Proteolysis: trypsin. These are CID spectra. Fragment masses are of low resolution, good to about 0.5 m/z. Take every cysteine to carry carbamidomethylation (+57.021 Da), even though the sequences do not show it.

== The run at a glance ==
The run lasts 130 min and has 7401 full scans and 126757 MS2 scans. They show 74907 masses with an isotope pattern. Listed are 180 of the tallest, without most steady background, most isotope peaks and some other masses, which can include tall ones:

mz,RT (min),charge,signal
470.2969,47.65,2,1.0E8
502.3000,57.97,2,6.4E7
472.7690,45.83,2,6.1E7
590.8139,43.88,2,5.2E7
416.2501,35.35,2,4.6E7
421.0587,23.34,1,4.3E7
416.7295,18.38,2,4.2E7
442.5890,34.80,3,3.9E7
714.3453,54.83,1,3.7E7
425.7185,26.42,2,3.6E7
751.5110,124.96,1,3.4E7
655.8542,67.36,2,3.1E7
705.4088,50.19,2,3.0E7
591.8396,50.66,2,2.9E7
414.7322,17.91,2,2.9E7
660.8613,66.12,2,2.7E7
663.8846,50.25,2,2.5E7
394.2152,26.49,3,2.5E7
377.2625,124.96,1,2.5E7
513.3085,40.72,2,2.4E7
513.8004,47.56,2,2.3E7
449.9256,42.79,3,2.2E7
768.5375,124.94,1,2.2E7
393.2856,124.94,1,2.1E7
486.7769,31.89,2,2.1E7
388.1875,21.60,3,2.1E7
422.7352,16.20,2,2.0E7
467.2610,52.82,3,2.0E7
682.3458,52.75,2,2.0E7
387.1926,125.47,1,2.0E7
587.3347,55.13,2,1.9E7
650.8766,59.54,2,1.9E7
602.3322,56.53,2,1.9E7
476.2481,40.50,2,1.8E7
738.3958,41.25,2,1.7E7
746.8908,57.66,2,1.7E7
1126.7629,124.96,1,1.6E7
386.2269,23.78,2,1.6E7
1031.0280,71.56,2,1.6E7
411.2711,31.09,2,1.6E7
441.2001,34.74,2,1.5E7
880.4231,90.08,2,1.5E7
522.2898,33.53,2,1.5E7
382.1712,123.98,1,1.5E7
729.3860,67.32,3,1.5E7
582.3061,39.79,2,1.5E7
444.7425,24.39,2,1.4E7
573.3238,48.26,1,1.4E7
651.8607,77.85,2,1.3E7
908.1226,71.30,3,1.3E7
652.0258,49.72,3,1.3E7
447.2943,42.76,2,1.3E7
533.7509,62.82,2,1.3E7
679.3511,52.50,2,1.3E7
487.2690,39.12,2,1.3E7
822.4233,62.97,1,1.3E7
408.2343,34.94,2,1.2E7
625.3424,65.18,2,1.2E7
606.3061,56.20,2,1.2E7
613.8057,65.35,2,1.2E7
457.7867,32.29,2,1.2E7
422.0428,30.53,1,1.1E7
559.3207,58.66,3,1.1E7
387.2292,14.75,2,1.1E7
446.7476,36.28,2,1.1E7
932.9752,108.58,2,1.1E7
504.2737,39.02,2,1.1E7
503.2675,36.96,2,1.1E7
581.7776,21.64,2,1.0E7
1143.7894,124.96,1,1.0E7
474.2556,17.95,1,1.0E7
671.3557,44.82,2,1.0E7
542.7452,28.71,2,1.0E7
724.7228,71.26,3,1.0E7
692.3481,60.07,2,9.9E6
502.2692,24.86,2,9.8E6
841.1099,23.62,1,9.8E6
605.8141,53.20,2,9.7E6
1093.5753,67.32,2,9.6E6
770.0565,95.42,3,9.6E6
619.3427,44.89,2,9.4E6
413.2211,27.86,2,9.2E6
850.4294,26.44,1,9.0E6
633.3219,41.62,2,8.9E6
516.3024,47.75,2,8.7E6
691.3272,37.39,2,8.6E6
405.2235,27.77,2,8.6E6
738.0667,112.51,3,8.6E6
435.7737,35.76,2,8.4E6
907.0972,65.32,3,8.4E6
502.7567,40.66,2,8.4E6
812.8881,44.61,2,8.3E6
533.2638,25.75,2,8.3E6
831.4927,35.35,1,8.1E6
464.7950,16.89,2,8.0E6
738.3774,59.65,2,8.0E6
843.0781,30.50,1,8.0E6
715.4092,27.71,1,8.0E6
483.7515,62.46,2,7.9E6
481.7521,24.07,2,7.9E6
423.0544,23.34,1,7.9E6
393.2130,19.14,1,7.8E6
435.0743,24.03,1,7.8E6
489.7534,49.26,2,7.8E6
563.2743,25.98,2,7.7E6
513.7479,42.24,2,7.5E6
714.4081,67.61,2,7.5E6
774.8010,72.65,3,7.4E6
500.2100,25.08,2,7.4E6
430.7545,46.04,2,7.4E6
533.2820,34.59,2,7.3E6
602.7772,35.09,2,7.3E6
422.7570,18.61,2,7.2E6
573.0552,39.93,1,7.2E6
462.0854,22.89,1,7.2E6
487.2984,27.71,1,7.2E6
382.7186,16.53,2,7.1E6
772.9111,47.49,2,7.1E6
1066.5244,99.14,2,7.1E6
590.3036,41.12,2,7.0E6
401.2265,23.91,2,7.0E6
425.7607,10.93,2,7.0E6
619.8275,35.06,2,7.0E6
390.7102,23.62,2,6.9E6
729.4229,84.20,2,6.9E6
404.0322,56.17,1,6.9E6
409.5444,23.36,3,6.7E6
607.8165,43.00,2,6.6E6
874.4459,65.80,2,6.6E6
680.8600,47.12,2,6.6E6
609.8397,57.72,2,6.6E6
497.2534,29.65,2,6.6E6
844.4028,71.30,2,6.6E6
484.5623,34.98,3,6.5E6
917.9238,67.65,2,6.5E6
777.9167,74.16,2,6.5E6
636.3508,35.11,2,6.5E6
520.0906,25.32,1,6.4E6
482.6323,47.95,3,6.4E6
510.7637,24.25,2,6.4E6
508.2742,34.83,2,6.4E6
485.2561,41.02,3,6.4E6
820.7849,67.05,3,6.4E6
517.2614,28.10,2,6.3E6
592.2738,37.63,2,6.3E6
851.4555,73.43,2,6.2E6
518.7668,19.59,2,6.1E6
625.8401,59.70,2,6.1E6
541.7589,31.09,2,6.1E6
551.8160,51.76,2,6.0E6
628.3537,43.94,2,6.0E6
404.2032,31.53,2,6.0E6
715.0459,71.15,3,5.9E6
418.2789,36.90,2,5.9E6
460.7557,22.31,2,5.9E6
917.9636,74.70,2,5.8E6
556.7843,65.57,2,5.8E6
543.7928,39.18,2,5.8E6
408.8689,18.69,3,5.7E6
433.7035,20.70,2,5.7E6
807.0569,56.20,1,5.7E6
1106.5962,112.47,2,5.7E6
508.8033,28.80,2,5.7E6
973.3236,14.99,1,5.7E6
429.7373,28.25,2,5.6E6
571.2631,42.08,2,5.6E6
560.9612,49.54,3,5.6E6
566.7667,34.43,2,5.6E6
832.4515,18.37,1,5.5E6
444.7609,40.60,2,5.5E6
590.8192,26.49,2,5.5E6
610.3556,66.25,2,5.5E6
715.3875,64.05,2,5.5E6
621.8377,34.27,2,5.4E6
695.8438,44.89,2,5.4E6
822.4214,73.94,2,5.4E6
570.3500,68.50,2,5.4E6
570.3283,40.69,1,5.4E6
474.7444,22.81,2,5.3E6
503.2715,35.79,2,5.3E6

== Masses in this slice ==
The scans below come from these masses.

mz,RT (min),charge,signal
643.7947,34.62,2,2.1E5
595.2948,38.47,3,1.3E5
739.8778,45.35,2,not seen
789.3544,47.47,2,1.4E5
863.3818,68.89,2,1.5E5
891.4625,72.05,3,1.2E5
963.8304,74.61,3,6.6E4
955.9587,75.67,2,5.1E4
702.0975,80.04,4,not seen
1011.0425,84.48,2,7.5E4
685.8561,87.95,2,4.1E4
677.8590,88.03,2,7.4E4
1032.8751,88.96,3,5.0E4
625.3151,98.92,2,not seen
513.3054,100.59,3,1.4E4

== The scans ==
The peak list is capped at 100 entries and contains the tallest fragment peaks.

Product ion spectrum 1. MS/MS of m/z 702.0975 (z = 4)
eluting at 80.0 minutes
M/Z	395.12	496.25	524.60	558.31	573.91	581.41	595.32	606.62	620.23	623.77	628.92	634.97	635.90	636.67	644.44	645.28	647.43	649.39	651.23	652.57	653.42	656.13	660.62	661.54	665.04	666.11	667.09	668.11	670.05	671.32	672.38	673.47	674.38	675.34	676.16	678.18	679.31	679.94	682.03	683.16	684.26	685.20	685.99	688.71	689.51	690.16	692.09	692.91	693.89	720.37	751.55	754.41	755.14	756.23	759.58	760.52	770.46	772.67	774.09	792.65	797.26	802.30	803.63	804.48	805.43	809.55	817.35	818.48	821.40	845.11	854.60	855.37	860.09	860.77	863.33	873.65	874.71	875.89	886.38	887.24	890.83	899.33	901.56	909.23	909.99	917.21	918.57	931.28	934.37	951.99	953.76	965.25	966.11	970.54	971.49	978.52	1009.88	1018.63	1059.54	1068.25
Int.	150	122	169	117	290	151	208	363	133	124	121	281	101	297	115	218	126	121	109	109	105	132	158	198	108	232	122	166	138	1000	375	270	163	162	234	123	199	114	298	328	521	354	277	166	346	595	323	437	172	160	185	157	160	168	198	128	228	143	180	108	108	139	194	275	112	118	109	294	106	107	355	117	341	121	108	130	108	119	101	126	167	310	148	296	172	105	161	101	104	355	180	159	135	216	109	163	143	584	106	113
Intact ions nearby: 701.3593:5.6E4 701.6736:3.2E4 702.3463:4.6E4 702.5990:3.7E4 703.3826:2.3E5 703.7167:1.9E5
Ranked matches:
1) NDEEDAKEELYSLVTVAEVPQEGLK: confident, 99%
Fragment annotation: y6 at 671.32 | y6 M+1 at 672.38 | y13++ at 692.09 | y7 at 770.46 | b7 at 802.30 | b14++ at 818.48 | y16++ at 873.65 | y8 at 899.33 | b16++ at 918.57 | b8 at 931.28 | y9 at 970.54 | y9 M+1 at 971.49 | b18++ at 1018.63

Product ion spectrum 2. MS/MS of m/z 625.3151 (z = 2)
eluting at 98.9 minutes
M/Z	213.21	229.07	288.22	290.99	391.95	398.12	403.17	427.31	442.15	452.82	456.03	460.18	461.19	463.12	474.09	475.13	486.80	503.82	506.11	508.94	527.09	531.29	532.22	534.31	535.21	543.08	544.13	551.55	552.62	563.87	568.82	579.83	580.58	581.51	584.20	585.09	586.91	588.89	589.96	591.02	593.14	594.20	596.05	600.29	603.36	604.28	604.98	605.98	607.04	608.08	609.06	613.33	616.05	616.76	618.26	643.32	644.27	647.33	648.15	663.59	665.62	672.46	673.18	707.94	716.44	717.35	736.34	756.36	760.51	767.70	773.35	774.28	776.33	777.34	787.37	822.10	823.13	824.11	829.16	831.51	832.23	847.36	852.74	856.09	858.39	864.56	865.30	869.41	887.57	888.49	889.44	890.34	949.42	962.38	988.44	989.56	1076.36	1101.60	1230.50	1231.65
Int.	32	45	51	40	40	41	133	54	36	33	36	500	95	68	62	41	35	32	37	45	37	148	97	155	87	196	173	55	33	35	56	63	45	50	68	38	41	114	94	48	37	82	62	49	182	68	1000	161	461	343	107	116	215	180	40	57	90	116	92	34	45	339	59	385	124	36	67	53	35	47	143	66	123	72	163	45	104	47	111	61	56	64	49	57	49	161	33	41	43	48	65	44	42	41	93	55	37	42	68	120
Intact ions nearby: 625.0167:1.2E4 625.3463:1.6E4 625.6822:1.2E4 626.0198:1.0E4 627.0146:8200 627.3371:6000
Ranked matches:
1) [Acetyl]-AFMAALEADLR: confident, 99%
Fragment annotation: y2 at 288.22 | y3 at 403.17 | b4 at 463.12 | b5 at 534.31 | y10++ at 568.82 | y5 at 603.36 | y5 M+1 at 604.28 | b6 at 647.33 | y6 at 716.44 | y6 M+1 at 717.35 | b7 at 776.33 | b7 M+1 at 777.34 | y7 at 787.37 | b8 at 847.36 | y8 at 858.39 | b9 at 962.38

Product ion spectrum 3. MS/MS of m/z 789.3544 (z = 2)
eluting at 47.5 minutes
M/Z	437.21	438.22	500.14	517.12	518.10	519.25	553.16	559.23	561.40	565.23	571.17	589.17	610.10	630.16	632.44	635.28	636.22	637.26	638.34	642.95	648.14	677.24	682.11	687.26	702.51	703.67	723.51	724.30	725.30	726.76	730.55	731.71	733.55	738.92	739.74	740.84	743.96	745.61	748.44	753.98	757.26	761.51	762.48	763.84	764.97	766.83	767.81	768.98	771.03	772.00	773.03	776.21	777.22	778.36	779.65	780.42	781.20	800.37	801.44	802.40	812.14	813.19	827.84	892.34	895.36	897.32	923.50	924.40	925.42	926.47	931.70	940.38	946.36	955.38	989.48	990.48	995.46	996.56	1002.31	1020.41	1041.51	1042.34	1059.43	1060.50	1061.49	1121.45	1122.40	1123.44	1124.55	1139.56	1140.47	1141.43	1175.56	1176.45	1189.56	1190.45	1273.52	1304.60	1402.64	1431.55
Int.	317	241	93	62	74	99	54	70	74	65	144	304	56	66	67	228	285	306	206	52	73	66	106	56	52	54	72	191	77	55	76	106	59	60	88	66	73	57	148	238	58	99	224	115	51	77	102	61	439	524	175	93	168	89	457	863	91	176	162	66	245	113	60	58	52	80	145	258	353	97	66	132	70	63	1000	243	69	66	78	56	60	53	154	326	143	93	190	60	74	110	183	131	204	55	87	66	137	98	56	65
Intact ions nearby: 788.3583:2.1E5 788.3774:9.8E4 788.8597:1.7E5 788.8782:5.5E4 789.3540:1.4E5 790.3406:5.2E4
Ranked matches:
1) SDAEDAPMEIDVSAK: confident, 99%
Fragment annotation: b5-H2O at 500.14 | b5 at 518.10 | y5 at 519.25 | b6-H2O at 571.17 | b6 at 589.17 | y6 at 632.44 | y7 at 761.51 | p-H2O++ at 780.42 | y8 at 892.34 | b9 at 946.36 | y9 at 989.48 | y9 M+1 at 990.48 | b10-H2O at 1041.51 | b10 at 1059.43 | y10 at 1060.50 | y10 M+1 at 1061.49 | y11 at 1175.56 | y11 M+1 at 1176.45 | b12 at 1273.52 | y12 at 1304.60 | b14 at 1431.55

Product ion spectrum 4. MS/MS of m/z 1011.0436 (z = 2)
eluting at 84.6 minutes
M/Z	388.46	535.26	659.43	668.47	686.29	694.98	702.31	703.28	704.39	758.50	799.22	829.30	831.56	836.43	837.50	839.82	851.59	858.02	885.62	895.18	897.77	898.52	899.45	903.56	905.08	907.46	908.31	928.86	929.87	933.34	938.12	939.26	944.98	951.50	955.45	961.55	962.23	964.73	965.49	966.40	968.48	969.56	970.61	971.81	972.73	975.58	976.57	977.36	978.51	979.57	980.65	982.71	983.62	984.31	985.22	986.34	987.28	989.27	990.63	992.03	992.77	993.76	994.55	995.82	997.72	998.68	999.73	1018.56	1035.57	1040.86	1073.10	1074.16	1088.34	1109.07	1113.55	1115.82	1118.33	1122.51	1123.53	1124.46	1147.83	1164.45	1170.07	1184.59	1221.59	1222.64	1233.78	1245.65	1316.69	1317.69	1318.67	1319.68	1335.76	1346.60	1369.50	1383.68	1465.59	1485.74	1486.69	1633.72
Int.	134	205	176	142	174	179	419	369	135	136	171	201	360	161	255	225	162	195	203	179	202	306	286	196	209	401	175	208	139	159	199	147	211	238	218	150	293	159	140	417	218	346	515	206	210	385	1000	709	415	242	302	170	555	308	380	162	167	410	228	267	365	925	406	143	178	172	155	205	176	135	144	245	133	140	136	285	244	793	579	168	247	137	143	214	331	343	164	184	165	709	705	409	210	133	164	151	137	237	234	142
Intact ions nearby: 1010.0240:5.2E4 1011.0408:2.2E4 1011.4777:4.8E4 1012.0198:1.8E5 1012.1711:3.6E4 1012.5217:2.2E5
Ranked matches:
1) VLLGGDMLVSQASDVFQLK selected as M+1: confident, 99%
Fragment annotation: y4 at 535.26 | b7 at 686.29 | b8 at 799.22 | y7 at 836.43 | b9 at 898.52 | y8 at 907.46 | y8 M+1 at 908.31 | y9 at 1035.57 | b11 at 1113.55 | y10 at 1122.51 | y10 M+1 at 1123.53 | b12 at 1184.59 | y11 at 1221.59 | y12-H2O at 1316.69 | y13 at 1465.59 | b15 at 1485.74 | b15 M+1 at 1486.69

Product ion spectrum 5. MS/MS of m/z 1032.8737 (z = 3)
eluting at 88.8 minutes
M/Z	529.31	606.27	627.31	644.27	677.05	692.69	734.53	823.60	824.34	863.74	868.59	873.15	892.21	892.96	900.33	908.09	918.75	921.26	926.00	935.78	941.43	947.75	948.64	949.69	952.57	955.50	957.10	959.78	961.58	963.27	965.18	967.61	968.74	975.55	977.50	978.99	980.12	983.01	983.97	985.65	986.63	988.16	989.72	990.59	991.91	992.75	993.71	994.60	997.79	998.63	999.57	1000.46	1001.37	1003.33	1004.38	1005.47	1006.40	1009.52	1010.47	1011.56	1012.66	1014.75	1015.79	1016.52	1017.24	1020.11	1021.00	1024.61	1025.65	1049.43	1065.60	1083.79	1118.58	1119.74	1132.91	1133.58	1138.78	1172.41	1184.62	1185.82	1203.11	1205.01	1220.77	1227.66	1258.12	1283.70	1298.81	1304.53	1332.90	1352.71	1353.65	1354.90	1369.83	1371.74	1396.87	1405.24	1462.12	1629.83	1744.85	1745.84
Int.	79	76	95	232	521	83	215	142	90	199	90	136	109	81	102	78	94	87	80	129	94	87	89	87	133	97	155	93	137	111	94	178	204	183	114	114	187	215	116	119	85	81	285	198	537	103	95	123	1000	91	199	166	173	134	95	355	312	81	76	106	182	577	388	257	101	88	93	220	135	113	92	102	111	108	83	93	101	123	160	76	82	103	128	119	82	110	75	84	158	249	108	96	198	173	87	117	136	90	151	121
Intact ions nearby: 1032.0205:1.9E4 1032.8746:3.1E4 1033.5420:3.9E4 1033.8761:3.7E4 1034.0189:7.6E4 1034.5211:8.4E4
Ranked matches:
1) LDVVDLVIHNPGVEEDPACGPLIDAVAIR: confident, 99%
Fragment annotation: y5 at 529.31 | y6-NH3 or a6 at 627.31 | y6 at 644.27 | y13++ at 677.05 | y14++ at 734.53 | b16++ at 873.15 | y18++ at 941.43 | b18++ or y27+++ at 957.10 | y9 at 967.61 | y10 at 1024.61 | y10 M+1 at 1025.65 | b20++ at 1065.60 | b10 at 1118.58 | y11 at 1184.62 | y13 at 1352.71 | y13 M+1 at 1353.65 | b26++ at 1369.83 | b13 at 1371.74 | b27++ at 1405.24 | b15 at 1629.83 | b16 at 1744.85 | b16 M+1 at 1745.84

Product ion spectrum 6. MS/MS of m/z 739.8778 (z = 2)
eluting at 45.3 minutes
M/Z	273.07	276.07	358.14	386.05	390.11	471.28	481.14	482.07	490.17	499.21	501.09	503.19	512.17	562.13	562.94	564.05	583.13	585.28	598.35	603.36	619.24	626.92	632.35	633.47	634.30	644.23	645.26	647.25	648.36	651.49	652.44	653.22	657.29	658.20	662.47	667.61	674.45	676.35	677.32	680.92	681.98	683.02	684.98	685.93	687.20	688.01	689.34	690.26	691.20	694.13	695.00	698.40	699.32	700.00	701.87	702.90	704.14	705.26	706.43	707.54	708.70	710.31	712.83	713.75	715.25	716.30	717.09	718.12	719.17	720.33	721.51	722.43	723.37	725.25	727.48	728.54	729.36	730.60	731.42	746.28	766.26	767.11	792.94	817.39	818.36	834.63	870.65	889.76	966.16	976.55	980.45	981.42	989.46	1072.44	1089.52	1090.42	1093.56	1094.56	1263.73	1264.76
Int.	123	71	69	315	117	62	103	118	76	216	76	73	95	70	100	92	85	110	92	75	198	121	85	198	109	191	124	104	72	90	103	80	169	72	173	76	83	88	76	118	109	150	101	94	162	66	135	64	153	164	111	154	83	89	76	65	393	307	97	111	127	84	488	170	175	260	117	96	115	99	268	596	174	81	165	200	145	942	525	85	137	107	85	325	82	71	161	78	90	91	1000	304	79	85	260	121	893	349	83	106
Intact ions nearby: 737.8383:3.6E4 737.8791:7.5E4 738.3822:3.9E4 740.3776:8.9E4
Ranked matches:
1) NTGIIYANELNEK: confident, 99%
Fragment annotation: b3 at 273.07 | y2 at 276.07 | a4 at 358.14 | b4 at 386.05 | y3 at 390.11 | a5 at 471.28 | b5 at 499.21 | y4 at 503.19 | y5 at 632.35 | b6-H2O at 644.23 | b6 at 662.47 | y12++ at 683.02 | b7-NH3 at 716.30 | p-H2O++ at 730.60 | y6 at 746.28 | y7 at 817.39 | y7 M+1 at 818.36 | b9 at 976.55 | y8 at 980.45 | y8 M+1 at 981.42 | b10 at 1089.52 | b10 M+1 at 1090.42 | y9 at 1093.56 | y9 M+1 at 1094.56 | y11 at 1263.73

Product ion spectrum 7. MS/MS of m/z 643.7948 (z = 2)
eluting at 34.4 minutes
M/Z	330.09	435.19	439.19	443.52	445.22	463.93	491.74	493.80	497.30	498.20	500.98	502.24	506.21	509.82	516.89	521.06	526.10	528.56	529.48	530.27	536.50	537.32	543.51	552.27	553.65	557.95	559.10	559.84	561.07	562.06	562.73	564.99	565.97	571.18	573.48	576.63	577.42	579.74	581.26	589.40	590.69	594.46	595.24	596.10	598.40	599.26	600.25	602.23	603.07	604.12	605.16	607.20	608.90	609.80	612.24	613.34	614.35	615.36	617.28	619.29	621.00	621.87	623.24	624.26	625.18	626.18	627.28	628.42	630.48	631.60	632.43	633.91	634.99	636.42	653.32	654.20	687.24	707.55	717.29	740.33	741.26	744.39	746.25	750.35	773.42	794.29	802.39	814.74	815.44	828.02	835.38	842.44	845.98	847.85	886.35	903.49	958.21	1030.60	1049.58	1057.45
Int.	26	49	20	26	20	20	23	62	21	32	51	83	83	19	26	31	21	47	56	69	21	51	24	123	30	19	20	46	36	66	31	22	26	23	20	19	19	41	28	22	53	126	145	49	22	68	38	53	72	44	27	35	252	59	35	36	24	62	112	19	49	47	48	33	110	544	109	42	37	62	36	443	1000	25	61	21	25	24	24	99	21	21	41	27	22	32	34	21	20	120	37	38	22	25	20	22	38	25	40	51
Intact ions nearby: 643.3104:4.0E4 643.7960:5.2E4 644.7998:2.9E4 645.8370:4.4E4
Ranked matches:
1) QTGPYSFACQK: confident, 99%
Fragment annotation: y3 at 435.19 | y4 at 506.21 | b6-NH3 at 617.28 | p-H2O++ at 634.99 | y5 at 653.32 | y5 M+1 at 654.20 | y6 at 740.33 | y6 M+1 at 741.26 | b8-NH3 at 835.38 | y7 at 903.49 | y9 at 1057.45

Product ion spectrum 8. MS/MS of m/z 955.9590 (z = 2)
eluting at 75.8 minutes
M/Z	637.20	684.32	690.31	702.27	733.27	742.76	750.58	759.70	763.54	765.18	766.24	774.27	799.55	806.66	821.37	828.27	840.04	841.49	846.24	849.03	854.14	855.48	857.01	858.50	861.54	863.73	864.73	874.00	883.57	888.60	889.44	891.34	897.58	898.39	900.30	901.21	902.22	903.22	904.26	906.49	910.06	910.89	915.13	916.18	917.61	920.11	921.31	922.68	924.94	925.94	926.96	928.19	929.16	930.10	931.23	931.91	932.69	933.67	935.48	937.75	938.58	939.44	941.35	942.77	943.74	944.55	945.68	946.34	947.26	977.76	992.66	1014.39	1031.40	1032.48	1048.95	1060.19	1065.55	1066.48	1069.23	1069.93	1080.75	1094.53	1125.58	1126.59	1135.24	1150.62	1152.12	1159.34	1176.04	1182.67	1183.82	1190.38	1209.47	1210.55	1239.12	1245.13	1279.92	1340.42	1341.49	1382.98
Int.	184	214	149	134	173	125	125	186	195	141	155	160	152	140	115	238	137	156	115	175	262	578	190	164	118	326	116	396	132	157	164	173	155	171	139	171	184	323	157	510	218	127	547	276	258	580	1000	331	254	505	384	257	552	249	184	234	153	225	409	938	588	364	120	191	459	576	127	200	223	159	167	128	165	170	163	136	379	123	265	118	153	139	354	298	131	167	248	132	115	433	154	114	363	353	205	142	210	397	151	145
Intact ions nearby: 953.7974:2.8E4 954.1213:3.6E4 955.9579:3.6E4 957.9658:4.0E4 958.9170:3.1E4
Ranked matches:
1) LGWTIMGSPDYGAWAASK: fairly confident, 90%
Fragment annotation: b6-H2O at 684.32 | y7 at 690.31 | b6 at 702.27 | b8 at 846.24 | y10 at 1065.55 | y10 M+1 at 1066.48 | y12 at 1209.47 | y13 at 1340.42 | y13 M+1 at 1341.49

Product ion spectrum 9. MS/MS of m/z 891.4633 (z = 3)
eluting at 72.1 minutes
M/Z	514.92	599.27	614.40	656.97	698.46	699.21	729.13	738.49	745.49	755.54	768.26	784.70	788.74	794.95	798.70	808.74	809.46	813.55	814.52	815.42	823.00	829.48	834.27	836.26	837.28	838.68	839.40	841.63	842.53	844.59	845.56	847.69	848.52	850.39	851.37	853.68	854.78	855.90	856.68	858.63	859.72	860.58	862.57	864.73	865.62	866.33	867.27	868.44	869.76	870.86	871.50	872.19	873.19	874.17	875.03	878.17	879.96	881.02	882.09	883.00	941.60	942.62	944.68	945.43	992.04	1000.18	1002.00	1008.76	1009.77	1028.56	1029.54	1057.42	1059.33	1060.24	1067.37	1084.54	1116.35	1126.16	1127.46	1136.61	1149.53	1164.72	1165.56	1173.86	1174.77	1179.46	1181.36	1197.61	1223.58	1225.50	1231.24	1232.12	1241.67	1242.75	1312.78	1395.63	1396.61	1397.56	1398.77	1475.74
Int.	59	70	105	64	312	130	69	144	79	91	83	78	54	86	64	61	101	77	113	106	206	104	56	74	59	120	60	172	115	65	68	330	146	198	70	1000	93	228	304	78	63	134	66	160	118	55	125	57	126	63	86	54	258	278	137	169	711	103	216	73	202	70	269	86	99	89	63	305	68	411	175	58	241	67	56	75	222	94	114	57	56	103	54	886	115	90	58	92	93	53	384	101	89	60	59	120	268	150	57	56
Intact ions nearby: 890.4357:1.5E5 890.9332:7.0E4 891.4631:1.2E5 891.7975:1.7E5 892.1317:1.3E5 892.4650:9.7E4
Ranked matches:
1) NPDDNTQVSLIYANVSPDDILLKK: confident, 99%
Fragment annotation: y9++ at 514.92 | y5 at 614.40 | y12++ at 656.97 | y13++ at 738.49 | b7-NH3 at 768.26 | y14++ at 794.95 | b15++ at 823.00 | y7 at 844.59 | y23+++ at 853.68 | b8-NH3 at 867.27 | b8-NH3 M+1 at 868.44 | y8 at 941.60 | y8 M+1 at 942.62 | y17++ at 944.68 | y18++ at 1008.76 | y9 at 1028.56 | y9 M+1 at 1029.54 | y19++ at 1059.33 | b10 at 1084.54 | y20++ at 1116.35 | y21++ at 1173.86 | b11-H2O at 1179.46 | b11 at 1197.61 | y22++ at 1231.24 | y11 at 1241.67 | y11 M+1 at 1242.75 | y12 at 1312.78 | y13 at 1475.74

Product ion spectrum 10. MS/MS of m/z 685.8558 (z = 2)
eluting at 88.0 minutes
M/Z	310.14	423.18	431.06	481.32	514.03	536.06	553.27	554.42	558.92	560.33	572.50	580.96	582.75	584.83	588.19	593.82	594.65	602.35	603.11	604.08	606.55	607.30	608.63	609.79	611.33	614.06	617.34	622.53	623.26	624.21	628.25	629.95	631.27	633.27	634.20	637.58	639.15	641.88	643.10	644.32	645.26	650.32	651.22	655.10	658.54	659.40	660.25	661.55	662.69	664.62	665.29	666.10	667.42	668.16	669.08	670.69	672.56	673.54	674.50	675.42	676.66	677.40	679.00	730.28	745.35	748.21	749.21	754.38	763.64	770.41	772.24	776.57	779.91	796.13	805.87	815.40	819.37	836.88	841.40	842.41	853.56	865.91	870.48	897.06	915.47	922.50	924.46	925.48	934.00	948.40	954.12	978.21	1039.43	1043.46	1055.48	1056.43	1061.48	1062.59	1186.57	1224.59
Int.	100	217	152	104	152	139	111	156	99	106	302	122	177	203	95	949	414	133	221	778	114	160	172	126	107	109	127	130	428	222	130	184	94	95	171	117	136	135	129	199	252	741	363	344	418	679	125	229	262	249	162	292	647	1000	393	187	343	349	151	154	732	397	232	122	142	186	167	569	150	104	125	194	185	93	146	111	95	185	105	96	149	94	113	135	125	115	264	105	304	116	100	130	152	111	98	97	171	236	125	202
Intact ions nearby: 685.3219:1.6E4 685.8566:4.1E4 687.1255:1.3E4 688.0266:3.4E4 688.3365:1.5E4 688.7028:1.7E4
Ranked matches:
1) ALM[Oxidation]DGLMSLIYK: fairly confident, 95%
Fragment annotation: y2 at 310.14 | y3 at 423.18 | y10++ at 593.82 | b6 at 617.34 | y5 at 623.26 | y5 M+1 at 624.21 | y11++ at 650.32 | p-H2O++ at 676.66 | b7-H2O at 730.28 | b7 at 748.21 | y6 at 754.38 | y8 at 924.46 | y8 M+1 at 925.48 | b9 at 948.40 | y9 at 1039.43 | b10-H2O at 1043.46 | b10 at 1061.48 | y10 at 1186.57 | b11 at 1224.59

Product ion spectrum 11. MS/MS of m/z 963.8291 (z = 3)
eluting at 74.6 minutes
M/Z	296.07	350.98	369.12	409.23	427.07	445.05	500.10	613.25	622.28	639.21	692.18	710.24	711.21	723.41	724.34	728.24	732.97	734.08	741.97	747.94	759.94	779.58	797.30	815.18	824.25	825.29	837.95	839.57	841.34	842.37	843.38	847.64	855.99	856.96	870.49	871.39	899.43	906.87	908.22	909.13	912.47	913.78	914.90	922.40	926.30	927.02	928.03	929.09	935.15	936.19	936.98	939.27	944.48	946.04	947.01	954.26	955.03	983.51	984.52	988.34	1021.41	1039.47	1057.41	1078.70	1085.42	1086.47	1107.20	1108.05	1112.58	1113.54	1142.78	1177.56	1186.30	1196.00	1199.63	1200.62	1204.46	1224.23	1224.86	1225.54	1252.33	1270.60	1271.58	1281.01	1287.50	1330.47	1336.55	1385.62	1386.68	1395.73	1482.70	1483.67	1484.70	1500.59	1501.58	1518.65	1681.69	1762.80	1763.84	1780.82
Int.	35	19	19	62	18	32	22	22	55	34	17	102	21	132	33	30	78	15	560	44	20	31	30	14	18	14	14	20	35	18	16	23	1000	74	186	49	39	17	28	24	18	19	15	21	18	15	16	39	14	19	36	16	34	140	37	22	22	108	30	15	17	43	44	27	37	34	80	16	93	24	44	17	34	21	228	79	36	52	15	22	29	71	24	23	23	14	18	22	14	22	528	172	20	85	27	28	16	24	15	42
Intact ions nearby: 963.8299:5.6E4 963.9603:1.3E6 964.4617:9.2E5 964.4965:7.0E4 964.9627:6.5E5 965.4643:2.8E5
Ranked matches:
1) TEVIYAGGPDVHGVPATPTELVWLPDR: tentative, 55%
Fragment annotation: y13++ at 747.94 | b9-H2O at 870.49 | b9-H2O M+1 at 871.39 | y20++ at 1078.70 | y21++ at 1107.20 | y22++ at 1142.78 | y23++ at 1224.23 | y10 at 1225.54 | b24++ at 1252.33 | b14 at 1395.73

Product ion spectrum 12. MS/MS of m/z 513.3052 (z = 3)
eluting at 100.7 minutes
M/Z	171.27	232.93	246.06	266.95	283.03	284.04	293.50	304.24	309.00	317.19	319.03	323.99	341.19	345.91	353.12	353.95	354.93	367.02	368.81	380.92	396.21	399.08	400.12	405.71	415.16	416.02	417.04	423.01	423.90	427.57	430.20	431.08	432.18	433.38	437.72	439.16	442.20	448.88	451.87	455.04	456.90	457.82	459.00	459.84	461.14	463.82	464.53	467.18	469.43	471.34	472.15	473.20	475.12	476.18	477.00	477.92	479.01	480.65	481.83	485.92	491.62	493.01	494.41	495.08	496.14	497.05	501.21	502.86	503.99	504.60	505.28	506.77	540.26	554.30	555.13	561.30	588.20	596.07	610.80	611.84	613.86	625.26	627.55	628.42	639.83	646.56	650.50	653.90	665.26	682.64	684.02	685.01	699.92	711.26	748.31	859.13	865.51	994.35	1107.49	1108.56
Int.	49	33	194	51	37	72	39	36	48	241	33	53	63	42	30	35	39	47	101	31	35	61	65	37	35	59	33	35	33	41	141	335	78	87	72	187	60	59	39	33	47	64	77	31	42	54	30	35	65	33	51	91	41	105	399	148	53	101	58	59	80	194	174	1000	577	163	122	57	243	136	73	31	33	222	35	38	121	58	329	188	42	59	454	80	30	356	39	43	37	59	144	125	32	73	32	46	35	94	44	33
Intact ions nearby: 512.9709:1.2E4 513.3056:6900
Ranked matches:
1) GILPEILEELLAAR selected as M+1: fairly confident, 85%
Fragment annotation: y2 at 246.06 | b3 at 284.04 | y3 at 317.19 | b7++ at 368.81 | y4 at 430.20 | b8++ at 433.38 | b10++ at 554.30 | b11++ at 610.80 | y11++ at 627.55 | b12++ at 646.56 | y12++ at 684.02 | b8 at 865.51 | b9 at 994.35 | b10 at 1107.49 | b10 M+1 at 1108.56

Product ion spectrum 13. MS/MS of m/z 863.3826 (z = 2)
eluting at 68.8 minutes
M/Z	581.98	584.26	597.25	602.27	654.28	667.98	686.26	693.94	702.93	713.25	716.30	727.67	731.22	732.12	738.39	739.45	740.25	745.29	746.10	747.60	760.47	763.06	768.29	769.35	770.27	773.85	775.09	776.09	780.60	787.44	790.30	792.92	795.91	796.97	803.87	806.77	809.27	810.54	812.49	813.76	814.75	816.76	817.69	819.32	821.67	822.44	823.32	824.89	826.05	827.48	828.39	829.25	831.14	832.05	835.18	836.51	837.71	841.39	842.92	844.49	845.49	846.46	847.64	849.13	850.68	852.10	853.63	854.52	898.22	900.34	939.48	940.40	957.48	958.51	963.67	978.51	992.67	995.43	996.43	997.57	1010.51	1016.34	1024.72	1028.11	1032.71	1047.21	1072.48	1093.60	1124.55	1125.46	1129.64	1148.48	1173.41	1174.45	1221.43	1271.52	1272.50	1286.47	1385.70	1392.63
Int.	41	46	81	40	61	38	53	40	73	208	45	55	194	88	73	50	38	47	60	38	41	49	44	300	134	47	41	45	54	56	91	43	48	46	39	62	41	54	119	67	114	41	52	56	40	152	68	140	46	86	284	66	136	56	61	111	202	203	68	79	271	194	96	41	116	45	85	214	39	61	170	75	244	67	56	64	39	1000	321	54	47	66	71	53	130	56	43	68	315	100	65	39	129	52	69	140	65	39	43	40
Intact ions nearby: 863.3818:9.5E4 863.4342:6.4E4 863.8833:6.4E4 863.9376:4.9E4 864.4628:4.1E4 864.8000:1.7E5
Ranked matches:
1) YGSFFEPCSYLAER: fairly confident, 90%
Fragment annotation: b5-H2O at 584.26 | b5 at 602.27 | b6-H2O at 713.25 | b6 at 731.22 | b6 M+1 at 732.12 | y6 at 738.39 | b7 at 828.39 | b7 M+1 at 829.25 | p-H2O++ at 854.52 | y8 at 995.43 | y8 M+1 at 996.43 | y9 at 1124.55 | y9 M+1 at 1125.46 | y10 at 1271.52 | y10 M+1 at 1272.50

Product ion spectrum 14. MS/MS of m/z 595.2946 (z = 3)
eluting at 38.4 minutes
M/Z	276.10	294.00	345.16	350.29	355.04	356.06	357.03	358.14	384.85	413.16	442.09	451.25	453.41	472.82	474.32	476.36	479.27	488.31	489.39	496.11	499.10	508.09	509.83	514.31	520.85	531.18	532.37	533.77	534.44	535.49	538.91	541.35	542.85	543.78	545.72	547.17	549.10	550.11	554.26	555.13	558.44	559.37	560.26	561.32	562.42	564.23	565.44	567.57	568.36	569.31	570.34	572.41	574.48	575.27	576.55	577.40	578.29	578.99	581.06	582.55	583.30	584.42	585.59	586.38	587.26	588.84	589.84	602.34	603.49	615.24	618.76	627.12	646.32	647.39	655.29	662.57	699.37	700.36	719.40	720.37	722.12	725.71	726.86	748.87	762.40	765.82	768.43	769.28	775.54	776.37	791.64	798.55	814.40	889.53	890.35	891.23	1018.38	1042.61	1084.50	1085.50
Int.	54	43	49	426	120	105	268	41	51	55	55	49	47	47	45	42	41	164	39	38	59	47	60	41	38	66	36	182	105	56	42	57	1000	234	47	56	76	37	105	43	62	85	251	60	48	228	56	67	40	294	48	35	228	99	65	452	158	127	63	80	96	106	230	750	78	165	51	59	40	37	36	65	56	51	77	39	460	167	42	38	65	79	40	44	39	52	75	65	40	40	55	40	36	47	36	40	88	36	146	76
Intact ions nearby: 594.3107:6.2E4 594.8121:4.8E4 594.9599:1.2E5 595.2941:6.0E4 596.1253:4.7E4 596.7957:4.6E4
Ranked matches:
1) FLDHAAINSDPAGEPTK selected as M+1: confident, 99%
Fragment annotation: y3 at 345.16 | y7++ at 350.29 | y4 at 474.32 | b10-H2O++ at 533.77 | b10++ at 542.85 | b11-H2O++ at 582.55 | b5 at 584.42 | y6 at 602.34 | y7 at 699.37 | y7 M+1 at 700.36 | y8 at 814.40 | b10 at 1084.50 | b10 M+1 at 1085.50

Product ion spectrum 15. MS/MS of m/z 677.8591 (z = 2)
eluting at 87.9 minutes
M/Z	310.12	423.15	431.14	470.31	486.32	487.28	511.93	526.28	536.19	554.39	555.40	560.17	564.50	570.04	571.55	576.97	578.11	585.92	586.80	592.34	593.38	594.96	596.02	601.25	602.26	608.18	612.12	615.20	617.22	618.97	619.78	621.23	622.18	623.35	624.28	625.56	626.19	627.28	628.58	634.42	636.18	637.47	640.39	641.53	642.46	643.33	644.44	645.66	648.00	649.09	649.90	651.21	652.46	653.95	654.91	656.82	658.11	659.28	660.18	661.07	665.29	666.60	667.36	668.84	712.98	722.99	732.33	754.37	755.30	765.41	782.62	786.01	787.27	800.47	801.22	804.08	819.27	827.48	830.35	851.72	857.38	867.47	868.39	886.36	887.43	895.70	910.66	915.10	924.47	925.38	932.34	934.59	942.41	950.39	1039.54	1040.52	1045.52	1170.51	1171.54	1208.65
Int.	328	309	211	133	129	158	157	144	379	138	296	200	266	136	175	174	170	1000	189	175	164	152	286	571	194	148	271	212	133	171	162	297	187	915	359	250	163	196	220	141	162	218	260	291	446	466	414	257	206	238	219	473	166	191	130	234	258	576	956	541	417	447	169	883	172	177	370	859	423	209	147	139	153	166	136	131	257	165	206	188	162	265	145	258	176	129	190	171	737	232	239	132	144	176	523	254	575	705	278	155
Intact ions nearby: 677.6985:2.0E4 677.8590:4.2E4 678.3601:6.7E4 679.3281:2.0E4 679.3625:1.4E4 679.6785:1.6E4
Against scan 10, this peptide measures about 15.99 Da lighter. Recurring here: scan 10's y2, y3, y5, y6, y8 and y9. Shifted by that mass: scan 10's b6 to 601.25, b7 to 732.33, b9 to 932.34, b10 to 1045.52, b11 to 1208.65.
Ranked matches:
1) ALMDGLMSLIYK: confident, 99%
Fragment annotation: y2 at 310.12 | y3 at 423.15 | b4 at 431.14 | y4 at 536.19 | y10++ at 585.92 | b6 at 601.25 | b6 M+1 at 602.26 | y5 at 623.35 | y5 M+1 at 624.28 | y11++ at 642.46 | p-H2O++ at 668.84 | b7 at 732.33 | y6 at 754.37 | y6 M+1 at 755.30 | b8 at 819.27 | y7 at 867.47 | y7 M+1 at 868.39 | y8 at 924.47 | y8 M+1 at 925.38 | b9 at 932.34 | y9 at 1039.54 | y9 M+1 at 1040.52 | b10 at 1045.52 | y10 at 1170.51 | y10 M+1 at 1171.54 | b11 at 1208.65

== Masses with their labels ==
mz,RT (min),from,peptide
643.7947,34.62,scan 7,QTGPYSFACQK
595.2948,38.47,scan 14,FLDHAAINSDPAGEPTK selected as M+1
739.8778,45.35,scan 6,NTGIIYANELNEK
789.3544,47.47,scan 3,SDAEDAPMEIDVSAK
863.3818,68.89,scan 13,YGSFFEPCSYLAER
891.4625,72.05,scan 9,NPDDNTQVSLIYANVSPDDILLKK
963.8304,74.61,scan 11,TEVIYAGGPDVHGVPATPTELVWLPDR (uncertain)
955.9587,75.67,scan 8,LGWTIMGSPDYGAWAASK
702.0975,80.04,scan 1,NDEEDAKEELYSLVTVAEVPQEGLK
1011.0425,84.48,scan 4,VLLGGDMLVSQASDVFQLK selected as M+1
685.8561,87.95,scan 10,ALM[Oxidation]DGLMSLIYK
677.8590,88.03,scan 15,ALMDGLMSLIYK
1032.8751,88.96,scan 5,LDVVDLVIHNPGVEEDPACGPLIDAVAIR
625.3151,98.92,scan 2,[Acetyl]-AFMAALEADLR
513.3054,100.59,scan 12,GILPEILEELLAAR selected as M+1